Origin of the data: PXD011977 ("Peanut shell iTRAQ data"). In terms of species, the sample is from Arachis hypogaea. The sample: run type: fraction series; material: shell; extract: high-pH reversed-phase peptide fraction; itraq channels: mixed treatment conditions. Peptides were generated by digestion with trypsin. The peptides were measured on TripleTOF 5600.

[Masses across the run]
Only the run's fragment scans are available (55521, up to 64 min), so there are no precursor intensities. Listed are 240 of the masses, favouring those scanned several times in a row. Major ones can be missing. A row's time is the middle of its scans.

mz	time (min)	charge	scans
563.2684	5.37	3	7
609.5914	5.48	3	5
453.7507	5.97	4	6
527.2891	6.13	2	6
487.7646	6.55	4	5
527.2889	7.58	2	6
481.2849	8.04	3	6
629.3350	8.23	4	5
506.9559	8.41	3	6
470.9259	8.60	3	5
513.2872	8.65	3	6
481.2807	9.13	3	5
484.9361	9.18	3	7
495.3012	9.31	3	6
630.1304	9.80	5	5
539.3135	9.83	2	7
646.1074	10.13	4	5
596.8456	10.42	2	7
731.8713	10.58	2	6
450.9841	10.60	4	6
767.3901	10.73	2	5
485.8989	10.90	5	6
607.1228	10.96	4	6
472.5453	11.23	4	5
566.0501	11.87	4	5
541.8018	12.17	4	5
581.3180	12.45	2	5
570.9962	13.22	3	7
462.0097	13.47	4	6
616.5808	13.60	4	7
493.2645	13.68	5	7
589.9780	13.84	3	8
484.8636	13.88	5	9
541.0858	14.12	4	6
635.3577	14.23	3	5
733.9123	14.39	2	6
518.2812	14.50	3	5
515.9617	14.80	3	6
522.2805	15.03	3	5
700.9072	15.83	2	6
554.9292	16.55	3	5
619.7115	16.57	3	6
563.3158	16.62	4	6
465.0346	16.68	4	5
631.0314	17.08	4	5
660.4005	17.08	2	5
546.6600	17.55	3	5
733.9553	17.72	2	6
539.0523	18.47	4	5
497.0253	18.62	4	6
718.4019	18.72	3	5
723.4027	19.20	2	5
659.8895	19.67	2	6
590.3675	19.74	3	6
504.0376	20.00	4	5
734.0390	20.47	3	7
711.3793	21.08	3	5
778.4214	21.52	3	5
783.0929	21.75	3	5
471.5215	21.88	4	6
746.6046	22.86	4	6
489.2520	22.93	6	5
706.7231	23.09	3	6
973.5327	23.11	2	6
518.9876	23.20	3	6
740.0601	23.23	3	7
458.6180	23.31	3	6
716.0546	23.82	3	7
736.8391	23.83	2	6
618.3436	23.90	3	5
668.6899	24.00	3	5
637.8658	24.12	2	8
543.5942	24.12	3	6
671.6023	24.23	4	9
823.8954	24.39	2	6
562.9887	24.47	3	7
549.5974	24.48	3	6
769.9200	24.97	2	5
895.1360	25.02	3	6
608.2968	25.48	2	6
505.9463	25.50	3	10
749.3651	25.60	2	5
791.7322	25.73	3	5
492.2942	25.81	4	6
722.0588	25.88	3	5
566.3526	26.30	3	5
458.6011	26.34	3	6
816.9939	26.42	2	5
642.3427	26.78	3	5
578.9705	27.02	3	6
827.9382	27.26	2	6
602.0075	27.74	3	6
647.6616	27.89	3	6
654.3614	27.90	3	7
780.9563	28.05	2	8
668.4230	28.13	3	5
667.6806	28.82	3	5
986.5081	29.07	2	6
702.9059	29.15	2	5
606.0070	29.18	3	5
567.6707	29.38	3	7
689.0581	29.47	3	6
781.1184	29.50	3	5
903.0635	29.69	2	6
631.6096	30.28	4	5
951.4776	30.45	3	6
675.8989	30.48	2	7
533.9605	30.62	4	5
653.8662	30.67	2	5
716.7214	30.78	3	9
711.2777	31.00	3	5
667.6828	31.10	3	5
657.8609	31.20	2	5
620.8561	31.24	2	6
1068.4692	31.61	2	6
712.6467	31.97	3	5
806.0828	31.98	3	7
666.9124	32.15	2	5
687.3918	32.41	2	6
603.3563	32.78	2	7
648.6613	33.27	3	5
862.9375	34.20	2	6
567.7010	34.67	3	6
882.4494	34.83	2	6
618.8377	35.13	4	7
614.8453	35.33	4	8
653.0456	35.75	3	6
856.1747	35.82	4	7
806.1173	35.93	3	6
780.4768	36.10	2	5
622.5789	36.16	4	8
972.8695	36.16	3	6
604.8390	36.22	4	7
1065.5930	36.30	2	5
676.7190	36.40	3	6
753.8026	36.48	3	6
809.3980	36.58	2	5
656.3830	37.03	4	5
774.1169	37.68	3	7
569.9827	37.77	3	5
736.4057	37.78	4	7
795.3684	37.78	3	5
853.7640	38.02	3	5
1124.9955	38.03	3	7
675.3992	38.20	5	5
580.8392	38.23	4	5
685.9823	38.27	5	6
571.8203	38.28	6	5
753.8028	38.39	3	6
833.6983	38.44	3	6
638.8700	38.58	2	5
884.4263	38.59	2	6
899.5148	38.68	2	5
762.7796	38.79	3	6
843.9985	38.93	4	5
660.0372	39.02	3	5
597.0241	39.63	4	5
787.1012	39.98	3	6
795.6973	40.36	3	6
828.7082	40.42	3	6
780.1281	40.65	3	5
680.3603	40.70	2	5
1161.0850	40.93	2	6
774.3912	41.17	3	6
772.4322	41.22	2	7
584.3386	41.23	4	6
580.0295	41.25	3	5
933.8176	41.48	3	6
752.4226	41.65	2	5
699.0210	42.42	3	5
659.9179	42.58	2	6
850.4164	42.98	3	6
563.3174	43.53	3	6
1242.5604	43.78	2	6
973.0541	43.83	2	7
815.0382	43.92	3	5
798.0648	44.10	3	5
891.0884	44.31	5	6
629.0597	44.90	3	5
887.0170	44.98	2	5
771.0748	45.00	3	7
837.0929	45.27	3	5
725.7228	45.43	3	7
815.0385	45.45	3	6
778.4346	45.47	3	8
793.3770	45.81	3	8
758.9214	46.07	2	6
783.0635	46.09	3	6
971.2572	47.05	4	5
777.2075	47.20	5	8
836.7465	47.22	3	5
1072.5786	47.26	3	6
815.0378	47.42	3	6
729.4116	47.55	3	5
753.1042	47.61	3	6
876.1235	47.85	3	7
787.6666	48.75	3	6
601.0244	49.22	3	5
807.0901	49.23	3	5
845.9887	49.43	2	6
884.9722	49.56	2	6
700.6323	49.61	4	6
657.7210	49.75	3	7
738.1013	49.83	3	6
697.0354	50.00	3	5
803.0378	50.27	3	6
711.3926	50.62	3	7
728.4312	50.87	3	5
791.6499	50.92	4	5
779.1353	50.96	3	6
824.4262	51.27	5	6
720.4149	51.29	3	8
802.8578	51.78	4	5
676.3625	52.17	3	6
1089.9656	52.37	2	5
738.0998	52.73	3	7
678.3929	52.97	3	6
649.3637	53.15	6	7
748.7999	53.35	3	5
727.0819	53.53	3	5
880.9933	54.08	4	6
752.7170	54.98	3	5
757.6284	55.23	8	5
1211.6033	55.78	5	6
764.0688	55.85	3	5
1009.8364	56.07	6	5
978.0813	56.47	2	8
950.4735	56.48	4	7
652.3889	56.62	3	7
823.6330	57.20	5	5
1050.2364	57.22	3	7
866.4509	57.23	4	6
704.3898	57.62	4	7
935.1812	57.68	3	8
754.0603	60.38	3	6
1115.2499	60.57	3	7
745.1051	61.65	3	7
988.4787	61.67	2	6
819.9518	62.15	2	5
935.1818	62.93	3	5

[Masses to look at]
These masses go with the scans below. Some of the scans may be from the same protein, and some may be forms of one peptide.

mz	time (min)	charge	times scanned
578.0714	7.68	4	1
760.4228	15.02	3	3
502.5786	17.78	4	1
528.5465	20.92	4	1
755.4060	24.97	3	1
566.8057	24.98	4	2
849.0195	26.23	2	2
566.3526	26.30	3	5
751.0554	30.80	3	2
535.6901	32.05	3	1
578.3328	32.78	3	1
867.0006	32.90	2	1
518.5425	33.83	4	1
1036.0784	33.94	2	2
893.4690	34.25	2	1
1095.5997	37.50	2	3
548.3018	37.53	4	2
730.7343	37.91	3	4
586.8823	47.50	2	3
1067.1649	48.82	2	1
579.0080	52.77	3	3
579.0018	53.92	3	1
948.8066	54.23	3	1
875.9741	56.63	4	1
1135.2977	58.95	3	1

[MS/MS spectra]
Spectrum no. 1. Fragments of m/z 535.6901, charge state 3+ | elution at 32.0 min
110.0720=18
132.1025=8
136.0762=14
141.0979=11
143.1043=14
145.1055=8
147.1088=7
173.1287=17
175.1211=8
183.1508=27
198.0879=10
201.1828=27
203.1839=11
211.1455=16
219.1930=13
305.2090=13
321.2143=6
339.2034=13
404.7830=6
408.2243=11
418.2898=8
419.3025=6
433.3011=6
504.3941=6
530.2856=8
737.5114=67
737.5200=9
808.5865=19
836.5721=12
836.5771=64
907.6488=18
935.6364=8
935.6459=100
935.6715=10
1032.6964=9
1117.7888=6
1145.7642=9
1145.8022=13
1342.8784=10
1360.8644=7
What each peak is: y1 +L 132.1025, b1 +[iTRAQ8plex]-K[iTRAQ8plex] 737.5114, b2 +V 836.5771, b3 +V 935.6459, b4 +P 1032.6964, b7 +IQS 1360.8644, b7-H2O 1342.8784, a2 808.5865, a3 907.6488, internal-PIQ 339.2034, cleaved tag 305.2090
Call: [iTRAQ8plex]-K[iTRAQ8plex]VVPIQSLL, probability 99%
Protein: non-reducing end alpha-L-arabinofuranosidase (Ahy_A06g028806, A0A445CRN7)

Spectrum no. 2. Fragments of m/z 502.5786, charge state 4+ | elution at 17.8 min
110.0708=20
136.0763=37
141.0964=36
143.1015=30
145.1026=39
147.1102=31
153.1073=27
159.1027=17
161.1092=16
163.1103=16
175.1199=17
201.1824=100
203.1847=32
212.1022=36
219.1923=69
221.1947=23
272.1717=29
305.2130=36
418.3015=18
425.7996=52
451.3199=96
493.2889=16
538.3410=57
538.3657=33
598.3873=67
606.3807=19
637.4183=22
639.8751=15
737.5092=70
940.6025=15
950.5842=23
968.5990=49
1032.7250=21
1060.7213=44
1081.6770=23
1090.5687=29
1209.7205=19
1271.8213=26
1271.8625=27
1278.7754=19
What each peak is: y1 +K[iTRAQ8plex] 451.3199, y2 +S 538.3410, y3 +V 637.4183, b1 +[iTRAQ8plex]-K[iTRAQ8plex] 737.5092, b2²⁺ +L 425.7996, b4 +PL 1060.7213, b6 +PN 1271.8213, cleaved tag 305.2130
Call: [iTRAQ8plex]-K[iTRAQ8plex]LPLPNVVSK[iTRAQ8plex], probability 90%
Protein: Lipoxygenase (Ahy_A09g045390, A0A445BMA0)

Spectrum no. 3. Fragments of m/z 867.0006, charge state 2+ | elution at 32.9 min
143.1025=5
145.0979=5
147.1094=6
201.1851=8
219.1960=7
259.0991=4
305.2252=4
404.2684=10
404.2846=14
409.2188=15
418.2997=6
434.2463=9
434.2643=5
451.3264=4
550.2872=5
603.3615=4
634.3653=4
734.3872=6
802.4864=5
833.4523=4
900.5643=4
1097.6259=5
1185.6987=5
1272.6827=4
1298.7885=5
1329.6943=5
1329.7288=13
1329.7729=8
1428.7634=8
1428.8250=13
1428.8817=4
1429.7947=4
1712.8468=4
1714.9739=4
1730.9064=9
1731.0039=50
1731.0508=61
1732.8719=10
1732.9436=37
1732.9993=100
What each peak is: y3 +SFR 409.2188, y6 +PIN[Deamidated] 734.3872, y7 +V 833.4523, y12 1272.6827, y13 +G 1329.7288, b1 +[iTRAQ8plex]-V 404.2846, precursor 1732.9993
Call: [iTRAQ8plex]-VGPISAAVPIN[Deamidated]SFR, probability 85%
Protein: Histone-lysine N-methyltransferase (Ahy_B06g083715, A0A444YQF6)

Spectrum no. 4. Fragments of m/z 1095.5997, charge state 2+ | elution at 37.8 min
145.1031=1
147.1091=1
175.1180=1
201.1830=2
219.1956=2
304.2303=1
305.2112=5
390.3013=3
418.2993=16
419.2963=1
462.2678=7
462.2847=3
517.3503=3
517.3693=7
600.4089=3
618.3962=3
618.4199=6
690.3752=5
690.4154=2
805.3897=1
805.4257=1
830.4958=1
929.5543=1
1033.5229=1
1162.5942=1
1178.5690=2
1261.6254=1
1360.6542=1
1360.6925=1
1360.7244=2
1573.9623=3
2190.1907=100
What each peak is: y1 +R 175.1180, y4 +STV 462.2678, y6 +LD 690.3752, y7 +D 805.3897, y9 +VE 1033.5229, y11 +VE 1261.6254, y12 +V 1360.6925, b1 +[iTRAQ8plex]-I 418.2993, b2 +V 517.3693, b3 +T 618.4199, b5 +PD 830.4958, b6 +V 929.5543, b3-H2O 600.4089, a1 390.3013, precursor 2190.1907, cleaved tag 305.2112
Call: [iTRAQ8plex]-IVTPDVVEVEDLDSTVR, probability 99%
Protein: Deoxyuridine 5'-triphosphate nucleotidohydrolase (Ahy_A07g032370, A0A445C6R4)

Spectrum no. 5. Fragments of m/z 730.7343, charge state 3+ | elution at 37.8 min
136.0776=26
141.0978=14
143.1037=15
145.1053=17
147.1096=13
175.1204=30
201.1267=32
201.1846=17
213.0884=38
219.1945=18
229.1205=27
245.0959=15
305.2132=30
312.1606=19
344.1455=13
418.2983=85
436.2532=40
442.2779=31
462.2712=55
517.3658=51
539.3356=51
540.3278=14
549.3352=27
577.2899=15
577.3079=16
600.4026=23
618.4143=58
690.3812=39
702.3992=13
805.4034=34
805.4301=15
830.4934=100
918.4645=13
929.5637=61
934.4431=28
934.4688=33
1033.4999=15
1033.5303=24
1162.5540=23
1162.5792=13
Same neutral mass as scan 4, at another charge and at about the same time. Shared peaks include scan 4's b3, b5, b6, y1, y4, y6, y7 and y9.
What each peak is: y1 +R 175.1204, y4 +STV 462.2712, y5 +D 577.2899, y6 +L 690.3812, y7 +D 805.4034, y8 +E 934.4431, y9 +V 1033.5303, y10 +E 1162.5540, b1 +[iTRAQ8plex]-I 418.2983, b2 +V 517.3658, b3 +T 618.4143, b5 +PD 830.4934, b6 +V 929.5637, b3-H2O 600.4026, internal-PD 213.0884, internal-VE 229.1205, internal-VED 344.1455, cleaved tag 305.2132
Call: [iTRAQ8plex]-IVTPDVVEVEDLDSTVR, probability 99%
Protein: Deoxyuridine 5'-triphosphate nucleotidohydrolase (Ahy_A07g032370, A0A445C6R4)

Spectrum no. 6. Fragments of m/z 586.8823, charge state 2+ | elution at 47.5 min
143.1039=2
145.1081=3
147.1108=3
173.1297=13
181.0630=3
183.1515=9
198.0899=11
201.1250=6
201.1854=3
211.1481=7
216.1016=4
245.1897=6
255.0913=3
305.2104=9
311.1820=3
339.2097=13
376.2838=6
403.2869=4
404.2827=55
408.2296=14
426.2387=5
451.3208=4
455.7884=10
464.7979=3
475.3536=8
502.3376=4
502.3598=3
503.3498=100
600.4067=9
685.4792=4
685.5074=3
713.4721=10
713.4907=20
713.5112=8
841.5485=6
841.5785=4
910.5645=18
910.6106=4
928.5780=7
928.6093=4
Relative to scan 1, the neutral mass is about 432.30 Da lighter. Shifted by that mass: scan 1's b2 to 404.2827 (b1 here), b3 to 503.3498 (b2 here), b4 to 600.4067 (b3 here), b7 to 928.5780 (b6 here).
What each peak is: y2 +LL 245.1897, b1 +[iTRAQ8plex]-V 404.2827, b2 +V 503.3498, b3 +P 600.4067, b4 +I 713.4907, b5 +Q 841.5485, b6 +S 928.5780, b6-H2O 910.5645, a1 376.2838, a2 475.3536, internal-SL-CO 173.1297, internal-SL 201.1250, internal-PIQS 426.2387
Call: [iTRAQ8plex]-VVPIQSLL, probability 99%
Protein: non-reducing end alpha-L-arabinofuranosidase (Ahy_A06g028806, A0A445CRN7)

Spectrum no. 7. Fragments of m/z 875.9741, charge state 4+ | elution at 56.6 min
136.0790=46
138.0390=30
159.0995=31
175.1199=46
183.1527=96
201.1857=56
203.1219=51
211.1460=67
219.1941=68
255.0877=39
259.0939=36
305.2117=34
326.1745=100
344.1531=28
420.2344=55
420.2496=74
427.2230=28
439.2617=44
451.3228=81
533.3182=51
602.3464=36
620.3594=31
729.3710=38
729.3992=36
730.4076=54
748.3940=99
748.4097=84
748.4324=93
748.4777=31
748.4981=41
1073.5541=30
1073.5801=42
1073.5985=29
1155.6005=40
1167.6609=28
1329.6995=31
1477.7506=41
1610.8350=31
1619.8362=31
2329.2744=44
What each peak is: y1 +R 175.1199, y10 1477.7506, y12 +AA 1619.8362, y19 2329.2744, b1 +[iTRAQ8plex]-D 420.2344, b2 +L 533.3182, b3 +S 620.3594, b4 +Q 748.4097, b7 +PID 1073.5801, b3-H2O 602.3464, b4-H2O 730.4076, b8-NH3 1155.6005, internal-PID 326.1745, cleaved tag 305.2117
Call: [iTRAQ8plex]-DLSQPIDVPLLDATVAAFYGTGSK[iTRAQ8plex]EER, probability 90%
Protein: methionine--tRNA ligase (Ahy_A03g016141, A0A445E2D4)

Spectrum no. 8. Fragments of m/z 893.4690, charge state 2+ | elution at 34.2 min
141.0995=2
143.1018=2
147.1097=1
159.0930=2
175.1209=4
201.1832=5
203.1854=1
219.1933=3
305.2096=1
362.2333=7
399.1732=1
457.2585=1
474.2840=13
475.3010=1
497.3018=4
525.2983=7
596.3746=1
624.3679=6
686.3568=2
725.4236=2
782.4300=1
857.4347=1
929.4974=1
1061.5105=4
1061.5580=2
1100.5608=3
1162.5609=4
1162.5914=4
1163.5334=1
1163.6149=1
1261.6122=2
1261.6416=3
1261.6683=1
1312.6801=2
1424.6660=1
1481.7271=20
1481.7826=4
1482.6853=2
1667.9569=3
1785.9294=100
What each peak is: y1 +R 175.1209, y3 +WL 474.2840, y5 +PD 686.3568, y7 +GN 857.4347, y9 +GF 1061.5105, y10 +T 1162.5609, y11 +V 1261.6416, b1 +[iTRAQ8plex]-G 362.2333, b2 +Y 525.2983, b3 +V 624.3679, b4 +T 725.4236, b5 +G 782.4300, b6 +F 929.4974, b8 +GN 1100.5608, y3-NH3 457.2585, b11-NH3 1481.7271, a2 497.3018, a3 596.3746, precursor 1785.9294, imm W 159.0930
Call: [iTRAQ8plex]-GYVTGFGNPDWLR, probability 99%
Protein: Amidase domain-containing protein (Ahy_A09g044579, A0A445BKB2)

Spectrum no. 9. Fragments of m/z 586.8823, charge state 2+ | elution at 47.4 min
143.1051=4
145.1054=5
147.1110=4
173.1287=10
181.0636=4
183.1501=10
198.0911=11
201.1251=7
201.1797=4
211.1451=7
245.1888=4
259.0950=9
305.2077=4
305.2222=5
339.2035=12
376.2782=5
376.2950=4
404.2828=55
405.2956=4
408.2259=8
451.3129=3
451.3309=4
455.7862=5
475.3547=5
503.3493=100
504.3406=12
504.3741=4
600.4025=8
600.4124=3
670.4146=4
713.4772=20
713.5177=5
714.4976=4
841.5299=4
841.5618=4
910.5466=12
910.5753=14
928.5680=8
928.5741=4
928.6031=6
Same precursor as scan 6 and at about the same time. The peaks in common include that scan's b1, b2, b3, b4, b5, b6 and y2.
What each peak is: y2 +LL 245.1888, y6 670.4146, b1 +[iTRAQ8plex]-V 404.2828, b2 +V 503.3493, b3 +P 600.4025, b4 +I 713.4772, b5 +Q 841.5299, b6 +S 928.5741, b6-H2O 910.5753, a2 475.3547, internal-SL-CO 173.1287, internal-PI-CO 183.1501, internal-SL 201.1251, internal-PI 211.1451, internal-PIQ 339.2035
Call: [iTRAQ8plex]-VVPIQSLL, probability 98%
Protein: non-reducing end alpha-L-arabinofuranosidase (Ahy_A06g028806, A0A445CRN7)

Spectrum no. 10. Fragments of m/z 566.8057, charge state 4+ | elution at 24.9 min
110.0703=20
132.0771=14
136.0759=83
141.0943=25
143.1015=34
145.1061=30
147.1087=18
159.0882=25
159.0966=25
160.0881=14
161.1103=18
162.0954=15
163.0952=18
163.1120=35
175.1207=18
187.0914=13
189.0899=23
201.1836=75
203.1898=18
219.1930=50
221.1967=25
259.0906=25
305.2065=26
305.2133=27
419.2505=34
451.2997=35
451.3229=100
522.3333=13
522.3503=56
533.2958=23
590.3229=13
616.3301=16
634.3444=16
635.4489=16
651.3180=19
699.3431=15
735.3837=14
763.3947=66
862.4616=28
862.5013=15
What each peak is: y1 +K[iTRAQ8plex] 451.3229, y2 +A 522.3503, y3 +L 635.4489, b1 +[iTRAQ8plex]-N 419.2505, b2 +N 533.2958, b3 +T 634.3444, b4 +E 763.3947, b5 +V 862.4616, b3-H2O 616.3301, imm Y 136.0759, cleaved tag 305.2133
Call: [iTRAQ8plex]-NNTEVVADDGFYLAK[iTRAQ8plex], probability 99%
Protein: Rubisco accumulation factor 1 C-terminal domain-containing protein (Ahy_A02g006635, A0A445EAZ5)

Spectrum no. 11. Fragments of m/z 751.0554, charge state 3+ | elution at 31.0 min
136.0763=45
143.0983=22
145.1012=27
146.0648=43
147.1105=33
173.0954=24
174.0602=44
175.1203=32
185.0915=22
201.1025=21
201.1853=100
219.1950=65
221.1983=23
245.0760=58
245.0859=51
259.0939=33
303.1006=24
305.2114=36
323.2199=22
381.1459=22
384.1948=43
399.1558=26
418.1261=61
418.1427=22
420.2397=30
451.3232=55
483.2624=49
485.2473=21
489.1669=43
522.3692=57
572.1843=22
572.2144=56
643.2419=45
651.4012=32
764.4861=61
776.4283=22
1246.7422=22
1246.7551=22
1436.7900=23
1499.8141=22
What each peak is: y1 +K[iTRAQ8plex] 451.3232, y3 +EA 651.4012, y4 +L 764.4861, y9 1246.7422, b1 +[Acetyl]-M 174.0602, b2 +E 303.1006, b3 +D 418.1261, b4 +A 489.1669, b5-H2O 572.2144, b6-H2O 643.2419, a1 146.0648, internal-PTANV 483.2624
Call: [Acetyl]-MEDATAAATTPTANVLEAK[iTRAQ8plex], probability 90%
Protein: Guanine deaminase (DS421_19g654460, A0A6B9V896)

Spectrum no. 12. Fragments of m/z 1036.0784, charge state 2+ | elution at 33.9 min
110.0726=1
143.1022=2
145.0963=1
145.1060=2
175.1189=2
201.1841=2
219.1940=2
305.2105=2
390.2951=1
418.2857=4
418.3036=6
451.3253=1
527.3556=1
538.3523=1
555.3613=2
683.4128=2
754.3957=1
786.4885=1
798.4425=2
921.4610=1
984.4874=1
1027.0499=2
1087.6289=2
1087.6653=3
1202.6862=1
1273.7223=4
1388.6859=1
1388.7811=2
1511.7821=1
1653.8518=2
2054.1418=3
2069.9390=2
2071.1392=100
What each peak is: y1 +R 175.1189, y7 786.4885, y10 +IST 1087.6289, y11 +D 1202.6862, y12 +A 1273.7223, y15 +HQD 1653.8518, b1 +[iTRAQ8plex]-I 418.3036, b2 +H 555.3613, b3 +Q 683.4128, b4 +D 798.4425, b6 +AD 984.4874, a1 390.2951, a2 527.3556, precursor 2071.1392, imm H 110.0726, cleaved tag 305.2105
Call: [iTRAQ8plex]-IHQDADISTNLASLLR, probability 99%
Protein: Deoxyuridine 5'-triphosphate nucleotidohydrolase (Ahy_A07g032370, A0A445C6R4)

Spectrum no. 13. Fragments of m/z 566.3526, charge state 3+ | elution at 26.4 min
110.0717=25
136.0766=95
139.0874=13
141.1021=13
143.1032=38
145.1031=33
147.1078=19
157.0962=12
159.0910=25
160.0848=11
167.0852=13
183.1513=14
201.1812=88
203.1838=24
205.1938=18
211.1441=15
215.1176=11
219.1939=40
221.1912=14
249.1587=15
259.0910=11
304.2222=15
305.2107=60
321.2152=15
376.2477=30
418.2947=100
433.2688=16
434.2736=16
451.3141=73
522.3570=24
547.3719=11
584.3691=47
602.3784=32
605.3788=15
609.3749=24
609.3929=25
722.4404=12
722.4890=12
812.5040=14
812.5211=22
What each peak is: y1 +K[iTRAQ8plex] 451.3141, y2 +A 522.3570, y3 +S 609.3929, b1 +[iTRAQ8plex]-I 418.2947, b3 +PS 602.3784, b5 +PL 812.5211, y5-H2O²⁺ 434.2736, b3-H2O 584.3691, imm Y 136.0766, cleaved tag 305.2107
Call: [iTRAQ8plex]-IPSPLYISAK[iTRAQ8plex], probability 99%
Protein: Histone-lysine N-methyltransferase (Ahy_B06g083715, A0A444YQF6)

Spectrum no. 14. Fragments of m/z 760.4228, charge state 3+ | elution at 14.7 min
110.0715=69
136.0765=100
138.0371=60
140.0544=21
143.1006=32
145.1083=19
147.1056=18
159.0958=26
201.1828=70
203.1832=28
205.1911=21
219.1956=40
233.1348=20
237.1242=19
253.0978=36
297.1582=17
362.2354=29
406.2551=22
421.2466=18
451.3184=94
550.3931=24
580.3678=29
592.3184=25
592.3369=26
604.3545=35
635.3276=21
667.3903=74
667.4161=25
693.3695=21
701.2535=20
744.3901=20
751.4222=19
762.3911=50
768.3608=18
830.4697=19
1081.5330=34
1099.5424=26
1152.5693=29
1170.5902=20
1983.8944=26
What each peak is: y1 +K[iTRAQ8plex] 451.3184, y2 +V 550.3931, b1 +[iTRAQ8plex]-G 362.2354, b3 +IE 604.3545, b4 +F 751.4222, internal-PQA 297.1582, imm H 110.0715
Call: [iTRAQ8plex]-GIEFHTEESPQAVVK[iTRAQ8plex], probability 90%
Protein: Glutathione reductase (Ahy_B06g079905, A0A444YGG9)

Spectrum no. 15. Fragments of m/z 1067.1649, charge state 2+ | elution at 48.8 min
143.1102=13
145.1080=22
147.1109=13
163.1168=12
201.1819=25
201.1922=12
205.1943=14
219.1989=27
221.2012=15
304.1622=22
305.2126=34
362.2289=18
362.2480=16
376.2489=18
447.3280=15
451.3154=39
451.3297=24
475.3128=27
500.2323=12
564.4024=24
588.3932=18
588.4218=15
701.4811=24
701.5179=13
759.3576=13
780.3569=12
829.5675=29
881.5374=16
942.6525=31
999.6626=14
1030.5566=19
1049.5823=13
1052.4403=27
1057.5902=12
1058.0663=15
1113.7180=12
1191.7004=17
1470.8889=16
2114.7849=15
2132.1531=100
What each peak is: y1 +K[iTRAQ8plex] 451.3154, y2 +L 564.4024, y8 1191.7004, b1 +[iTRAQ8plex]-G 362.2289, b2 +L 475.3128, b3 +L 588.3932, b4 +I 701.4811, b7 +QLG 999.6626, a2 447.3280, cleaved tag 305.2126
Call: [iTRAQ8plex]-GLLIQLGLQDDVLK[iTRAQ8plex], probability 99%
Protein: Lipoxygenase (Ahy_A09g045390, A0A445BMA0)

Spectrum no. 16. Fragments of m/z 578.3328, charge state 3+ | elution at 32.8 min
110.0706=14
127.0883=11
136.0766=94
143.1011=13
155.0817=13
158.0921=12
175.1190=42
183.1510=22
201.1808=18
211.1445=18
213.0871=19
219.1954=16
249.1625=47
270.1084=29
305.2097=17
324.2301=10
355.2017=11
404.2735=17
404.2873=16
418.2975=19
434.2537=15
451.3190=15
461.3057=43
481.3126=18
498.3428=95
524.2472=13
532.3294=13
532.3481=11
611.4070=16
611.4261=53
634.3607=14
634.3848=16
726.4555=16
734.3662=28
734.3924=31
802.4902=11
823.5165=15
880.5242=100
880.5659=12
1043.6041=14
What each peak is: y1 +R 175.1190, y4 +N[Deamidated]SF 524.2472, y6 +PI 734.3924, b1 +[iTRAQ8plex]-V 404.2873, b2 +G 461.3057, y1-NH3 158.0921
Call: [iTRAQ8plex]-VGPISAAVPIN[Deamidated]SFR, probability 40%
Protein: Histone-lysine N-methyltransferase (Ahy_B06g083715, A0A444YQF6), if the peptide is right

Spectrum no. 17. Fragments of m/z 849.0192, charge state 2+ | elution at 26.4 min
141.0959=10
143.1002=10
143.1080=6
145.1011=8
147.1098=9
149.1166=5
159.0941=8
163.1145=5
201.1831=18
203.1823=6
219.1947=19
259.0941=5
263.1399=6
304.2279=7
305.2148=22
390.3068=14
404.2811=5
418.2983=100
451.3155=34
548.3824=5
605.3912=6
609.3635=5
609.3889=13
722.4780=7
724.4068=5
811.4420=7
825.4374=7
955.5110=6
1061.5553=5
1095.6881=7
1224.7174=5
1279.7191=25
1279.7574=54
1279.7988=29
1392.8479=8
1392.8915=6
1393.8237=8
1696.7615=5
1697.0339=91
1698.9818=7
Same neutral mass as scan 13, in a different charge state and at about the same time. Recurring here: that scan's b1, y1 and y3.
What each peak is: y1 +K[iTRAQ8plex] 451.3155, y3 +SA 609.3889, y4 +I 722.4780, y7 +PLY 1095.6881, y9 +PS 1279.7574, b1 +[iTRAQ8plex]-I 418.2983, a1 390.3068, cleaved tag 305.2148
Call: [iTRAQ8plex]-IPSPLYISAK[iTRAQ8plex], probability 90%
Protein: Histone-lysine N-methyltransferase (Ahy_B06g083715, A0A444YQF6)

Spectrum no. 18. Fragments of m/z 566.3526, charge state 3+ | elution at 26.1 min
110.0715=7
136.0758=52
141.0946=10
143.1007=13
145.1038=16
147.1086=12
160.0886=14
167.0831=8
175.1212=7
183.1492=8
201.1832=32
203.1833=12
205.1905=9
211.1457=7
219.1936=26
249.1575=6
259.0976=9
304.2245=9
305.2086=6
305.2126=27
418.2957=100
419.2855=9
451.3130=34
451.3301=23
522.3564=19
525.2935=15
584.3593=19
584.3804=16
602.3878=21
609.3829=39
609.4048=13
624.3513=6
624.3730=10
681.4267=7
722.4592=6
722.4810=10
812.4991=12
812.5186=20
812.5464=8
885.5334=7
Same precursor as scan 13 and at about the same time. The peaks in common include scan 13's b1, b3, b5, y1, y2 and y3.
What each peak is: y1 +K[iTRAQ8plex] 451.3130, y2 +A 522.3564, y3 +S 609.3829, y4 +I 722.4810, y5 +Y 885.5334, b1 +[iTRAQ8plex]-I 418.2957, b3 +PS 602.3878, b5 +PL 812.5186, b3-H2O 584.3804, b4-H2O 681.4267, internal-PL-CO 183.1492, internal-PL 211.1457, imm Y 136.0758, cleaved tag 305.2126
Call: [iTRAQ8plex]-IPSPLYISAK[iTRAQ8plex], probability 99%
Protein: Histone-lysine N-methyltransferase (Ahy_B06g083715, A0A444YQF6)

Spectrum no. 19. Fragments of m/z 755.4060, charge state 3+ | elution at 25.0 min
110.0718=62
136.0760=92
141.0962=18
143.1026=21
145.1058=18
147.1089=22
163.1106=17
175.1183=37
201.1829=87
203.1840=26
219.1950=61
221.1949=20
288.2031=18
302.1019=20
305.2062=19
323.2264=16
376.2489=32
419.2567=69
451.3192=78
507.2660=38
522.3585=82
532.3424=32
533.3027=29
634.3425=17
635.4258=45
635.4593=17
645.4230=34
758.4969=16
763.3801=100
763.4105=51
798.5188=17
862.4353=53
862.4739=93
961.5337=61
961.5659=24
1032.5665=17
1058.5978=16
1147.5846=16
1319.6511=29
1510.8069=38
Same neutral mass as scan 10, at another charge and at about the same time. Recurring here: scan 10's b1, b2, b3, b4, b5, y1 and y2.
What each peak is: y1 +K[iTRAQ8plex] 451.3192, y2 +A 522.3585, b1 +[iTRAQ8plex]-N 419.2567, b2 +N 533.3027, b3 +T 634.3425, b4 +E 763.3801, b5 +V 862.4739, b6 +V 961.5337, b7 +A 1032.5665, b8 +D 1147.5846, b10 +DG 1319.6511, internal-ADD 302.1019, imm Y 136.0760
Call: [iTRAQ8plex]-NNTEVVADDGFYLAK[iTRAQ8plex], probability 99%
Protein: Rubisco accumulation factor 1 C-terminal domain-containing protein (Ahy_A02g006635, A0A445EAZ5)

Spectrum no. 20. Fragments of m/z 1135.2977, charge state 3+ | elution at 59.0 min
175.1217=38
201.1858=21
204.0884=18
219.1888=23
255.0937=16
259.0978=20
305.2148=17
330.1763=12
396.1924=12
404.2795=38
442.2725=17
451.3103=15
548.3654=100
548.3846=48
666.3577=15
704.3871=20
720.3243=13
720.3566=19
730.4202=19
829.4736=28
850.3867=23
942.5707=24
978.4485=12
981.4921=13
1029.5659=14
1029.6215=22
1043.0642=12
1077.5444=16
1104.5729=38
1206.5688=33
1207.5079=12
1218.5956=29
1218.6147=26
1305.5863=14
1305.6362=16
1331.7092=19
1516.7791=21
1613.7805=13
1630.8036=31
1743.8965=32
What each peak is: y1 +K[iTRAQ8plex] 451.3103, y2 +P 548.3654, b1 +[iTRAQ8plex]-H 442.2725, b7 1104.5729, b8 +N 1218.6147, b9 +I 1331.7092, b9²⁺ 666.3577, b11 +GQ 1516.7791, b12 +N 1630.8036, b13 +I 1743.8965, b16²⁺ +VLE 1043.0642, b12-NH3 1613.7805, cleaved tag 305.2148
Call: [iTRAQ8plex]-HFDALTDNIGQNIVLELISTEIDPK[iTRAQ8plex], probability 90%
Protein: Lipoxygenase (Ahy_A09g045390, A0A445BMA0)

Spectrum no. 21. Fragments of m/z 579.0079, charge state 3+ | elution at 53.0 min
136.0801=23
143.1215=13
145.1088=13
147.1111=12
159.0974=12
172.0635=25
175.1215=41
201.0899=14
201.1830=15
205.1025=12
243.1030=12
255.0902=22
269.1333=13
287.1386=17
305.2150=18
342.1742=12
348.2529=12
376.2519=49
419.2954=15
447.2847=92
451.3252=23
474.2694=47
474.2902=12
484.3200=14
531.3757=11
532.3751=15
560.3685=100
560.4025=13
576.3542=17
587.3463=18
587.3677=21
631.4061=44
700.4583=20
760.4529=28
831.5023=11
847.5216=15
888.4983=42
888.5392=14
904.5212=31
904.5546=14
What each peak is: y1 +R 175.1215, y4 +GLE 474.2694, y5 +I 587.3463, y8 +GFL 904.5212, b1 +[iTRAQ8plex]-A 376.2519, b2 +A 447.2847, b3 +L 560.3685, b4 +A 631.4061, b5 +E 760.4529, b6 +A 831.5023, b7 +G 888.4983, y2-NH3 287.1386, a1 348.2529, a2 419.2954, a3 532.3751
Call: [iTRAQ8plex]-AALAEAGFLIGLER, probability 99%
Protein: non-reducing end alpha-L-arabinofuranosidase (Ahy_A06g028806, A0A445CRN7)

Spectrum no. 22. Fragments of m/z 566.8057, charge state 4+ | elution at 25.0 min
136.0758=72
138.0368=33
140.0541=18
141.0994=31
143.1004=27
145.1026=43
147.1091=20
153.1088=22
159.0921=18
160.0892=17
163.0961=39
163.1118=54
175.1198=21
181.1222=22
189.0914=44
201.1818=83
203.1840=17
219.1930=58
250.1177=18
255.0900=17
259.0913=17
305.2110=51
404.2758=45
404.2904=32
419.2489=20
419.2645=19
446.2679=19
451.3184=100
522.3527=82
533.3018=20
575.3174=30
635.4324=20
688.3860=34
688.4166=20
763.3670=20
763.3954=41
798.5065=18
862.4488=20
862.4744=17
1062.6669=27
The same precursor as scan 10 and at about the same time. The peaks in common include that scan's b1, b2, b4, b5, y1 and y2.
What each peak is: y1 +K[iTRAQ8plex] 451.3184, y2 +A 522.3527, y3 +L 635.4324, y4 +Y 798.5065, b1 +[iTRAQ8plex]-N 419.2489, b2 +N 533.3018, b4 +TE 763.3954, b5 +V 862.4488, imm Y 136.0758, cleaved tag 305.2110
Call: [iTRAQ8plex]-NNTEVVADDGFYLAK[iTRAQ8plex], probability 99%
Protein: Rubisco accumulation factor 1 C-terminal domain-containing protein (Ahy_A02g006635, A0A445EAZ5)

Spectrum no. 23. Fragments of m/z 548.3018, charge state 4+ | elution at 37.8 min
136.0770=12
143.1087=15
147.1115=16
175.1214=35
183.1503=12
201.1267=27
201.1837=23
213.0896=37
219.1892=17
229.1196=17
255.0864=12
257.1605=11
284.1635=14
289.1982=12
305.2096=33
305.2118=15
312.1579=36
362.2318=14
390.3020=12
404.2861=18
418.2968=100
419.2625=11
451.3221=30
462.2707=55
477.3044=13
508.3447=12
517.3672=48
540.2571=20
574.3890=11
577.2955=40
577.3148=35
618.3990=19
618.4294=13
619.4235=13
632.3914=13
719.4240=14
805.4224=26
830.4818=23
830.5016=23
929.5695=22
The same neutral mass as scan 5, at another charge and at about the same time. The peaks in common include that scan's b2, b3, b5, b6, y1, y4, y5 and y7.
What each peak is: y1 +R 175.1214, y4 +STV 462.2707, y5 +D 577.2955, y7 +DL 805.4224, b1 +[iTRAQ8plex]-I 418.2968, b2 +V 517.3672, b3 +T 618.4294, b5 +PD 830.5016, b6 +V 929.5695, y2-NH3 257.1605, a1 390.3020, internal-PDV 312.1579
Call: [iTRAQ8plex]-IVTPDVVEVEDLDSTVR, probability 90%
Protein: Deoxyuridine 5'-triphosphate nucleotidohydrolase (Ahy_A07g032370, A0A445C6R4)

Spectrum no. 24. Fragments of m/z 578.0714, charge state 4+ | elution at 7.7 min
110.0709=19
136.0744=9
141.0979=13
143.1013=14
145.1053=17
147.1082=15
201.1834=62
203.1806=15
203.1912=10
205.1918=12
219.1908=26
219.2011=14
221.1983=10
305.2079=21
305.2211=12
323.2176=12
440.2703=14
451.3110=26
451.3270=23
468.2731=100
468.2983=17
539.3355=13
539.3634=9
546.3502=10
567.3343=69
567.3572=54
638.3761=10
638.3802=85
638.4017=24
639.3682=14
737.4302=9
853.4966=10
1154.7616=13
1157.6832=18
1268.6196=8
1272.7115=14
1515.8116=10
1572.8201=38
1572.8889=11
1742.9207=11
What each peak is: y1 +K[iTRAQ8plex] 451.3110, y4 +C[Carbamidomethyl]NK[iTRAQ8plex] 1157.6832, y5 +D 1272.7115, y7 +NE 1515.8116, y8 +G 1572.8201, y10 +AV 1742.9207, b1 +[iTRAQ8plex]-Y 468.2731, b2 +V 567.3343, b3 +A 638.3802, imm Y 136.0744
Call: [iTRAQ8plex]-YVAVGNEDC[Carbamidomethyl]NK[iTRAQ8plex]K[iTRAQ8plex], probability 99%
Protein: non-reducing end alpha-L-arabinofuranosidase (Ahy_A06g028806, A0A445CRN7)

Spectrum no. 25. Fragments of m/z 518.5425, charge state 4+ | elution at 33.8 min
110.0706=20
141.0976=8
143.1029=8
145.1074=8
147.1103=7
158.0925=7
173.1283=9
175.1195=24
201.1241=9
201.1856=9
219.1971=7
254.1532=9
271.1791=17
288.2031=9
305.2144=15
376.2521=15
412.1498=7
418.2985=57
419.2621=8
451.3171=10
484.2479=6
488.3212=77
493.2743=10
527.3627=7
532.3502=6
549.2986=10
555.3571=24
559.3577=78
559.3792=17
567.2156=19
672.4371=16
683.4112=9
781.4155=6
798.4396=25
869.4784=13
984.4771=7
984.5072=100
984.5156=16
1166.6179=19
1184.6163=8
The same neutral mass as scan 12, at another charge and at about the same time. Shared peaks include that scan's b1, b2, b3, b4, b6 and y1.
What each peak is: y1 +R 175.1195, y2 +L 288.2031, y4 +SL 488.3212, y5 +A 559.3577, y6 +L 672.4371, b1 +[iTRAQ8plex]-I 418.2985, b2 +H 555.3571, b3 +Q 683.4112, b4 +D 798.4396, b5 +A 869.4784, b6 +D 984.5072, b7²⁺ +I 549.2986, b8 +S 1184.6163, y1-NH3 158.0925, y2-NH3 271.1791, b4-NH3 781.4155, b6-NH3²⁺ 484.2479, b8-H2O 1166.6179, a2 527.3627, internal-IS-CO 173.1283, internal-IS 201.1241, imm H 110.0706, cleaved tag 305.2144
Call: [iTRAQ8plex]-IHQDADISTNLASLLR, probability 99%
Protein: Deoxyuridine 5'-triphosphate nucleotidohydrolase (Ahy_A07g032370, A0A445C6R4)

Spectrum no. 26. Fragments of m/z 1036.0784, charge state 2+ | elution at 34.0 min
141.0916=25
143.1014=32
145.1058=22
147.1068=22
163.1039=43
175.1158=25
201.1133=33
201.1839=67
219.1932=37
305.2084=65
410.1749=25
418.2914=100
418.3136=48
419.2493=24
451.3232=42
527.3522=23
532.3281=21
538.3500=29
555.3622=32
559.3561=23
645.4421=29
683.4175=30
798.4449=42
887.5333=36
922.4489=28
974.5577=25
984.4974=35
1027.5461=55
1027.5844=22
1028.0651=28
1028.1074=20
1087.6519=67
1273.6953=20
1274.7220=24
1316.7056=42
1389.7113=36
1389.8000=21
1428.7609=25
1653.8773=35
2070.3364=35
Same precursor as scan 12 and at about the same time. Recurring here: scan 12's b2, b3, b4, b6, y1, y10, y12 and y15.
What each peak is: y1 +R 175.1158, y5 559.3561, y8 +TNL 887.5333, y9 +S 974.5577, y10 +I 1087.6519, y12 +AD 1273.6953, y15 +HQD 1653.8773, b1 +[iTRAQ8plex]-I 418.2914, b2 +H 555.3622, b3 +Q 683.4175, b4 +D 798.4449, b6 +AD 984.4974, a2 527.3522, precursor-NH3²⁺ 1027.5461
Call: [iTRAQ8plex]-IHQDADISTNLASLLR, probability 99%
Protein: Deoxyuridine 5'-triphosphate nucleotidohydrolase (Ahy_A07g032370, A0A445C6R4)

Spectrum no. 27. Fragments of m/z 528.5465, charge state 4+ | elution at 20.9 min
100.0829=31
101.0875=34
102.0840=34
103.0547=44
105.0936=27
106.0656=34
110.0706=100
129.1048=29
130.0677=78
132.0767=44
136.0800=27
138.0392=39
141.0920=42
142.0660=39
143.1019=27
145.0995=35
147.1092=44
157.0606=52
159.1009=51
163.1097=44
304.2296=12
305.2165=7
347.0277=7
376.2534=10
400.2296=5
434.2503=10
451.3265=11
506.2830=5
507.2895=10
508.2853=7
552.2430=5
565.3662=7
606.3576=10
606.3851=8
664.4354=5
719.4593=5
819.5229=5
What each peak is: y1 +K[iTRAQ8plex] 451.3265, y2 +N 565.3662, y6²⁺ 506.2830, b1 +[iTRAQ8plex]-E 434.2503, b3²⁺ +M[Oxidation]K[iTRAQ8plex] 507.2895, cleaved tag 305.2165
Call: [iTRAQ8plex]-EM[Oxidation]K[iTRAQ8plex]SMDSINK[iTRAQ8plex], probability 25% or [iTRAQ8plex]-EMK[iTRAQ8plex]SM[Oxidation]DSINK[iTRAQ8plex], probability 20%
Positional isomers that this scan does not fully resolve.
Protein: Uncharacterized protein (Ahy_B02g057513, A0A445AC42), if the peptide is right

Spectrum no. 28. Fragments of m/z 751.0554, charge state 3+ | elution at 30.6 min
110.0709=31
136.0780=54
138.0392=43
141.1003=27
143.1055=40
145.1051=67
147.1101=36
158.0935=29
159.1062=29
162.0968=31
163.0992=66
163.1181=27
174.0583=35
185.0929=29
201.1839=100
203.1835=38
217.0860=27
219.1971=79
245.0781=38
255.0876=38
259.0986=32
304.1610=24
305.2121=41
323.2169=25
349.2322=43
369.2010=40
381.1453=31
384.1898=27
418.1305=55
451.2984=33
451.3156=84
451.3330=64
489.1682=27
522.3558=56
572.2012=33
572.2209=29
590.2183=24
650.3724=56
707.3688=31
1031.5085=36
The same precursor as scan 11 and at about the same time. Recurring here: scan 11's b1, b3, b4 and y1.
What each peak is: y1 +K[iTRAQ8plex] 451.3156, y2 +A 522.3558, b1 +[Acetyl]-M 174.0583, b3 +ED 418.1305, b4 +A 489.1682, b5 +T 590.2183, b5-H2O 572.2012, cleaved tag 305.2121
Call: [Acetyl]-MEDATAAATTPTANVLEAK[iTRAQ8plex], probability 90%
Protein: Guanine deaminase (DS421_19g654460, A0A6B9V896)

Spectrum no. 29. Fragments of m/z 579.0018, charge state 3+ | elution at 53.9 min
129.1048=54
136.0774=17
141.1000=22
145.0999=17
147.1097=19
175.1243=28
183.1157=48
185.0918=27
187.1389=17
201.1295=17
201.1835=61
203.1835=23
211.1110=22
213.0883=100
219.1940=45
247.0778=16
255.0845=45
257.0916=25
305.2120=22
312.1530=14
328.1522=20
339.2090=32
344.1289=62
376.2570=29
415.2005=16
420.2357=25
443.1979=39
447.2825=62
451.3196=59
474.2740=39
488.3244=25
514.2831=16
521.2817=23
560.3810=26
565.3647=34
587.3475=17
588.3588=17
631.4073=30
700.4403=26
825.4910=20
Same precursor as scan 21. The peaks in common include scan 21's b1, b2, b3, b4, y4 and y5.
What each peak is: y4 474.2740, y5 +I 587.3475, y6 +L 700.4403, b1 +[iTRAQ8plex]-A 376.2570, b2 +A 447.2825, b3 +L 560.3810, b4 +A 631.4073
Call: [iTRAQ8plex]-AALAEAGFLIGLER, probability 90%
Protein: non-reducing end alpha-L-arabinofuranosidase (Ahy_A06g028806, A0A445CRN7)

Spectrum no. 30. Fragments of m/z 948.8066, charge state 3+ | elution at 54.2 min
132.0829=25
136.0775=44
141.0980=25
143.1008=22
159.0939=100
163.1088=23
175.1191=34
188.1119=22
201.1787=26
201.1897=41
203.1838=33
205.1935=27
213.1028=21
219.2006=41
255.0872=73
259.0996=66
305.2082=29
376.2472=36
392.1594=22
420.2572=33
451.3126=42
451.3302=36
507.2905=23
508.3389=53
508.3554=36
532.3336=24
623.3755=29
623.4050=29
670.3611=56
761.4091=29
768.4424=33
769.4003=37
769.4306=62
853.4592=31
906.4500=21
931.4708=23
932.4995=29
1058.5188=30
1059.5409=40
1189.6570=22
What each peak is: y1 +K[iTRAQ8plex] 451.3126, y2 +G 508.3389, b1 +[iTRAQ8plex]-A 376.2472, b2 +M 507.2905, b3 +Y 670.3611, b4 +V 769.4306, b5 +Y 932.4995, b7-H2O 1058.5188, imm Y 136.0775, imm W 159.0939
Call: [iTRAQ8plex]-AMYVYGSIWDASSWATENGK[iTRAQ8plex], probability 90%
Protein: Xyloglucan endotransglucosylase/hydrolase (Ahy_B08g094019, A0A444Y7S6)

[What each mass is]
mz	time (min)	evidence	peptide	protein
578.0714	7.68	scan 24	[iTRAQ8plex]-YVAVGNEDC[Carbamidomethyl]NK[iTRAQ8plex]K[iTRAQ8plex]	non-reducing end alpha-L-arabinofuranosidase (A0A445CRN7)
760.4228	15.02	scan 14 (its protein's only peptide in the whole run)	[iTRAQ8plex]-GIEFHTEESPQAVVK[iTRAQ8plex]	Glutathione reductase (A0A444YGG9) (rests on one peptide)
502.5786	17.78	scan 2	[iTRAQ8plex]-K[iTRAQ8plex]LPLPNVVSK[iTRAQ8plex]	Lipoxygenase (A0A445BMA0)
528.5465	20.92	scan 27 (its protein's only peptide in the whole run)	[iTRAQ8plex]-EM[Oxidation]K[iTRAQ8plex]SMDSINK[iTRAQ8plex] (only a guess)	Uncharacterized protein (A0A445AC42), if the peptide is right (rests on one peptide)
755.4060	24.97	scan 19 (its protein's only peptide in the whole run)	[iTRAQ8plex]-NNTEVVADDGFYLAK[iTRAQ8plex]	Rubisco accumulation factor 1 C-terminal domain-containing protein (A0A445EAZ5) (rests on one peptide)
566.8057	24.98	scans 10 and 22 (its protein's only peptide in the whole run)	[iTRAQ8plex]-NNTEVVADDGFYLAK[iTRAQ8plex]	Rubisco accumulation factor 1 C-terminal domain-containing protein (A0A445EAZ5) (rests on one peptide)
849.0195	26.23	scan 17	[iTRAQ8plex]-IPSPLYISAK[iTRAQ8plex]	Histone-lysine N-methyltransferase (A0A444YQF6)
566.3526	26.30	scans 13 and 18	[iTRAQ8plex]-IPSPLYISAK[iTRAQ8plex]	Histone-lysine N-methyltransferase (A0A444YQF6)
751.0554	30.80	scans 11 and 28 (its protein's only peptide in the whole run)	[Acetyl]-MEDATAAATTPTANVLEAK[iTRAQ8plex]	Guanine deaminase (A0A6B9V896) (rests on one peptide)
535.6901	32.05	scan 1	[iTRAQ8plex]-K[iTRAQ8plex]VVPIQSLL	non-reducing end alpha-L-arabinofuranosidase (A0A445CRN7)
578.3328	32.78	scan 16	[iTRAQ8plex]-VGPISAAVPIN[Deamidated]SFR (only a guess)	Histone-lysine N-methyltransferase (A0A444YQF6), if the peptide is right
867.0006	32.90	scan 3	[iTRAQ8plex]-VGPISAAVPIN[Deamidated]SFR	Histone-lysine N-methyltransferase (A0A444YQF6)
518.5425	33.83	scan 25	[iTRAQ8plex]-IHQDADISTNLASLLR	Deoxyuridine 5'-triphosphate nucleotidohydrolase (A0A445C6R4)
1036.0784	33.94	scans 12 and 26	[iTRAQ8plex]-IHQDADISTNLASLLR	Deoxyuridine 5'-triphosphate nucleotidohydrolase (A0A445C6R4)
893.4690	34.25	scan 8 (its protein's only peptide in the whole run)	[iTRAQ8plex]-GYVTGFGNPDWLR	Amidase domain-containing protein (A0A445BKB2) (rests on one peptide)
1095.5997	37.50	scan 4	[iTRAQ8plex]-IVTPDVVEVEDLDSTVR	Deoxyuridine 5'-triphosphate nucleotidohydrolase (A0A445C6R4)
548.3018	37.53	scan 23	[iTRAQ8plex]-IVTPDVVEVEDLDSTVR	Deoxyuridine 5'-triphosphate nucleotidohydrolase (A0A445C6R4)
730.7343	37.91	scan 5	[iTRAQ8plex]-IVTPDVVEVEDLDSTVR	Deoxyuridine 5'-triphosphate nucleotidohydrolase (A0A445C6R4)
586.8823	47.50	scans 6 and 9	[iTRAQ8plex]-VVPIQSLL	non-reducing end alpha-L-arabinofuranosidase (A0A445CRN7)
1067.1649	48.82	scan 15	[iTRAQ8plex]-GLLIQLGLQDDVLK[iTRAQ8plex]	Lipoxygenase (A0A445BMA0)
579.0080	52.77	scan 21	[iTRAQ8plex]-AALAEAGFLIGLER	non-reducing end alpha-L-arabinofuranosidase (A0A445CRN7)
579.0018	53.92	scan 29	[iTRAQ8plex]-AALAEAGFLIGLER	non-reducing end alpha-L-arabinofuranosidase (A0A445CRN7)
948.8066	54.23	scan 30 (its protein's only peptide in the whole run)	[iTRAQ8plex]-AMYVYGSIWDASSWATENGK[iTRAQ8plex]	Xyloglucan endotransglucosylase/hydrolase (A0A444Y7S6) (rests on one peptide)
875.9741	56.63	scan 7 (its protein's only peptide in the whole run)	[iTRAQ8plex]-DLSQPIDVPLLDATVAAFYGTGSK[iTRAQ8plex]EER	methionine--tRNA ligase (A0A445E2D4) (rests on one peptide)
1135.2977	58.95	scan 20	[iTRAQ8plex]-HFDALTDNIGQNIVLELISTEIDPK[iTRAQ8plex]	Lipoxygenase (A0A445BMA0)

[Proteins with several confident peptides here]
- Scans 1, 6, 9, 21, 24 and 29: 4 peptides of non-reducing end alpha-L-arabinofuranosidase (Ahy_A06g028806, A0A445CRN7). These scans cover residues 377-388, 475-488 and 624-632 of its 673 residues.
- Scans 2, 15 and 20: 3 peptides of Lipoxygenase (Ahy_A09g045390, A0A445BMA0). These scans cover residues 121-145 and 388-411 of its 935 residues.
- Scans 3, 13, 17 and 18: 2 peptides of Histone-lysine N-methyltransferase (Ahy_B06g083715, A0A444YQF6). These scans cover residues 96-109 and 609-618 of its 697 residues. Scan 16 may belong here too.
- Scans 4, 5, 12, 23, 25 and 26: 2 peptides of Deoxyuridine 5'-triphosphate nucleotidohydrolase (Ahy_A07g032370, A0A445C6R4). These scans cover residues 76-91 and 201-217 of its 227 residues.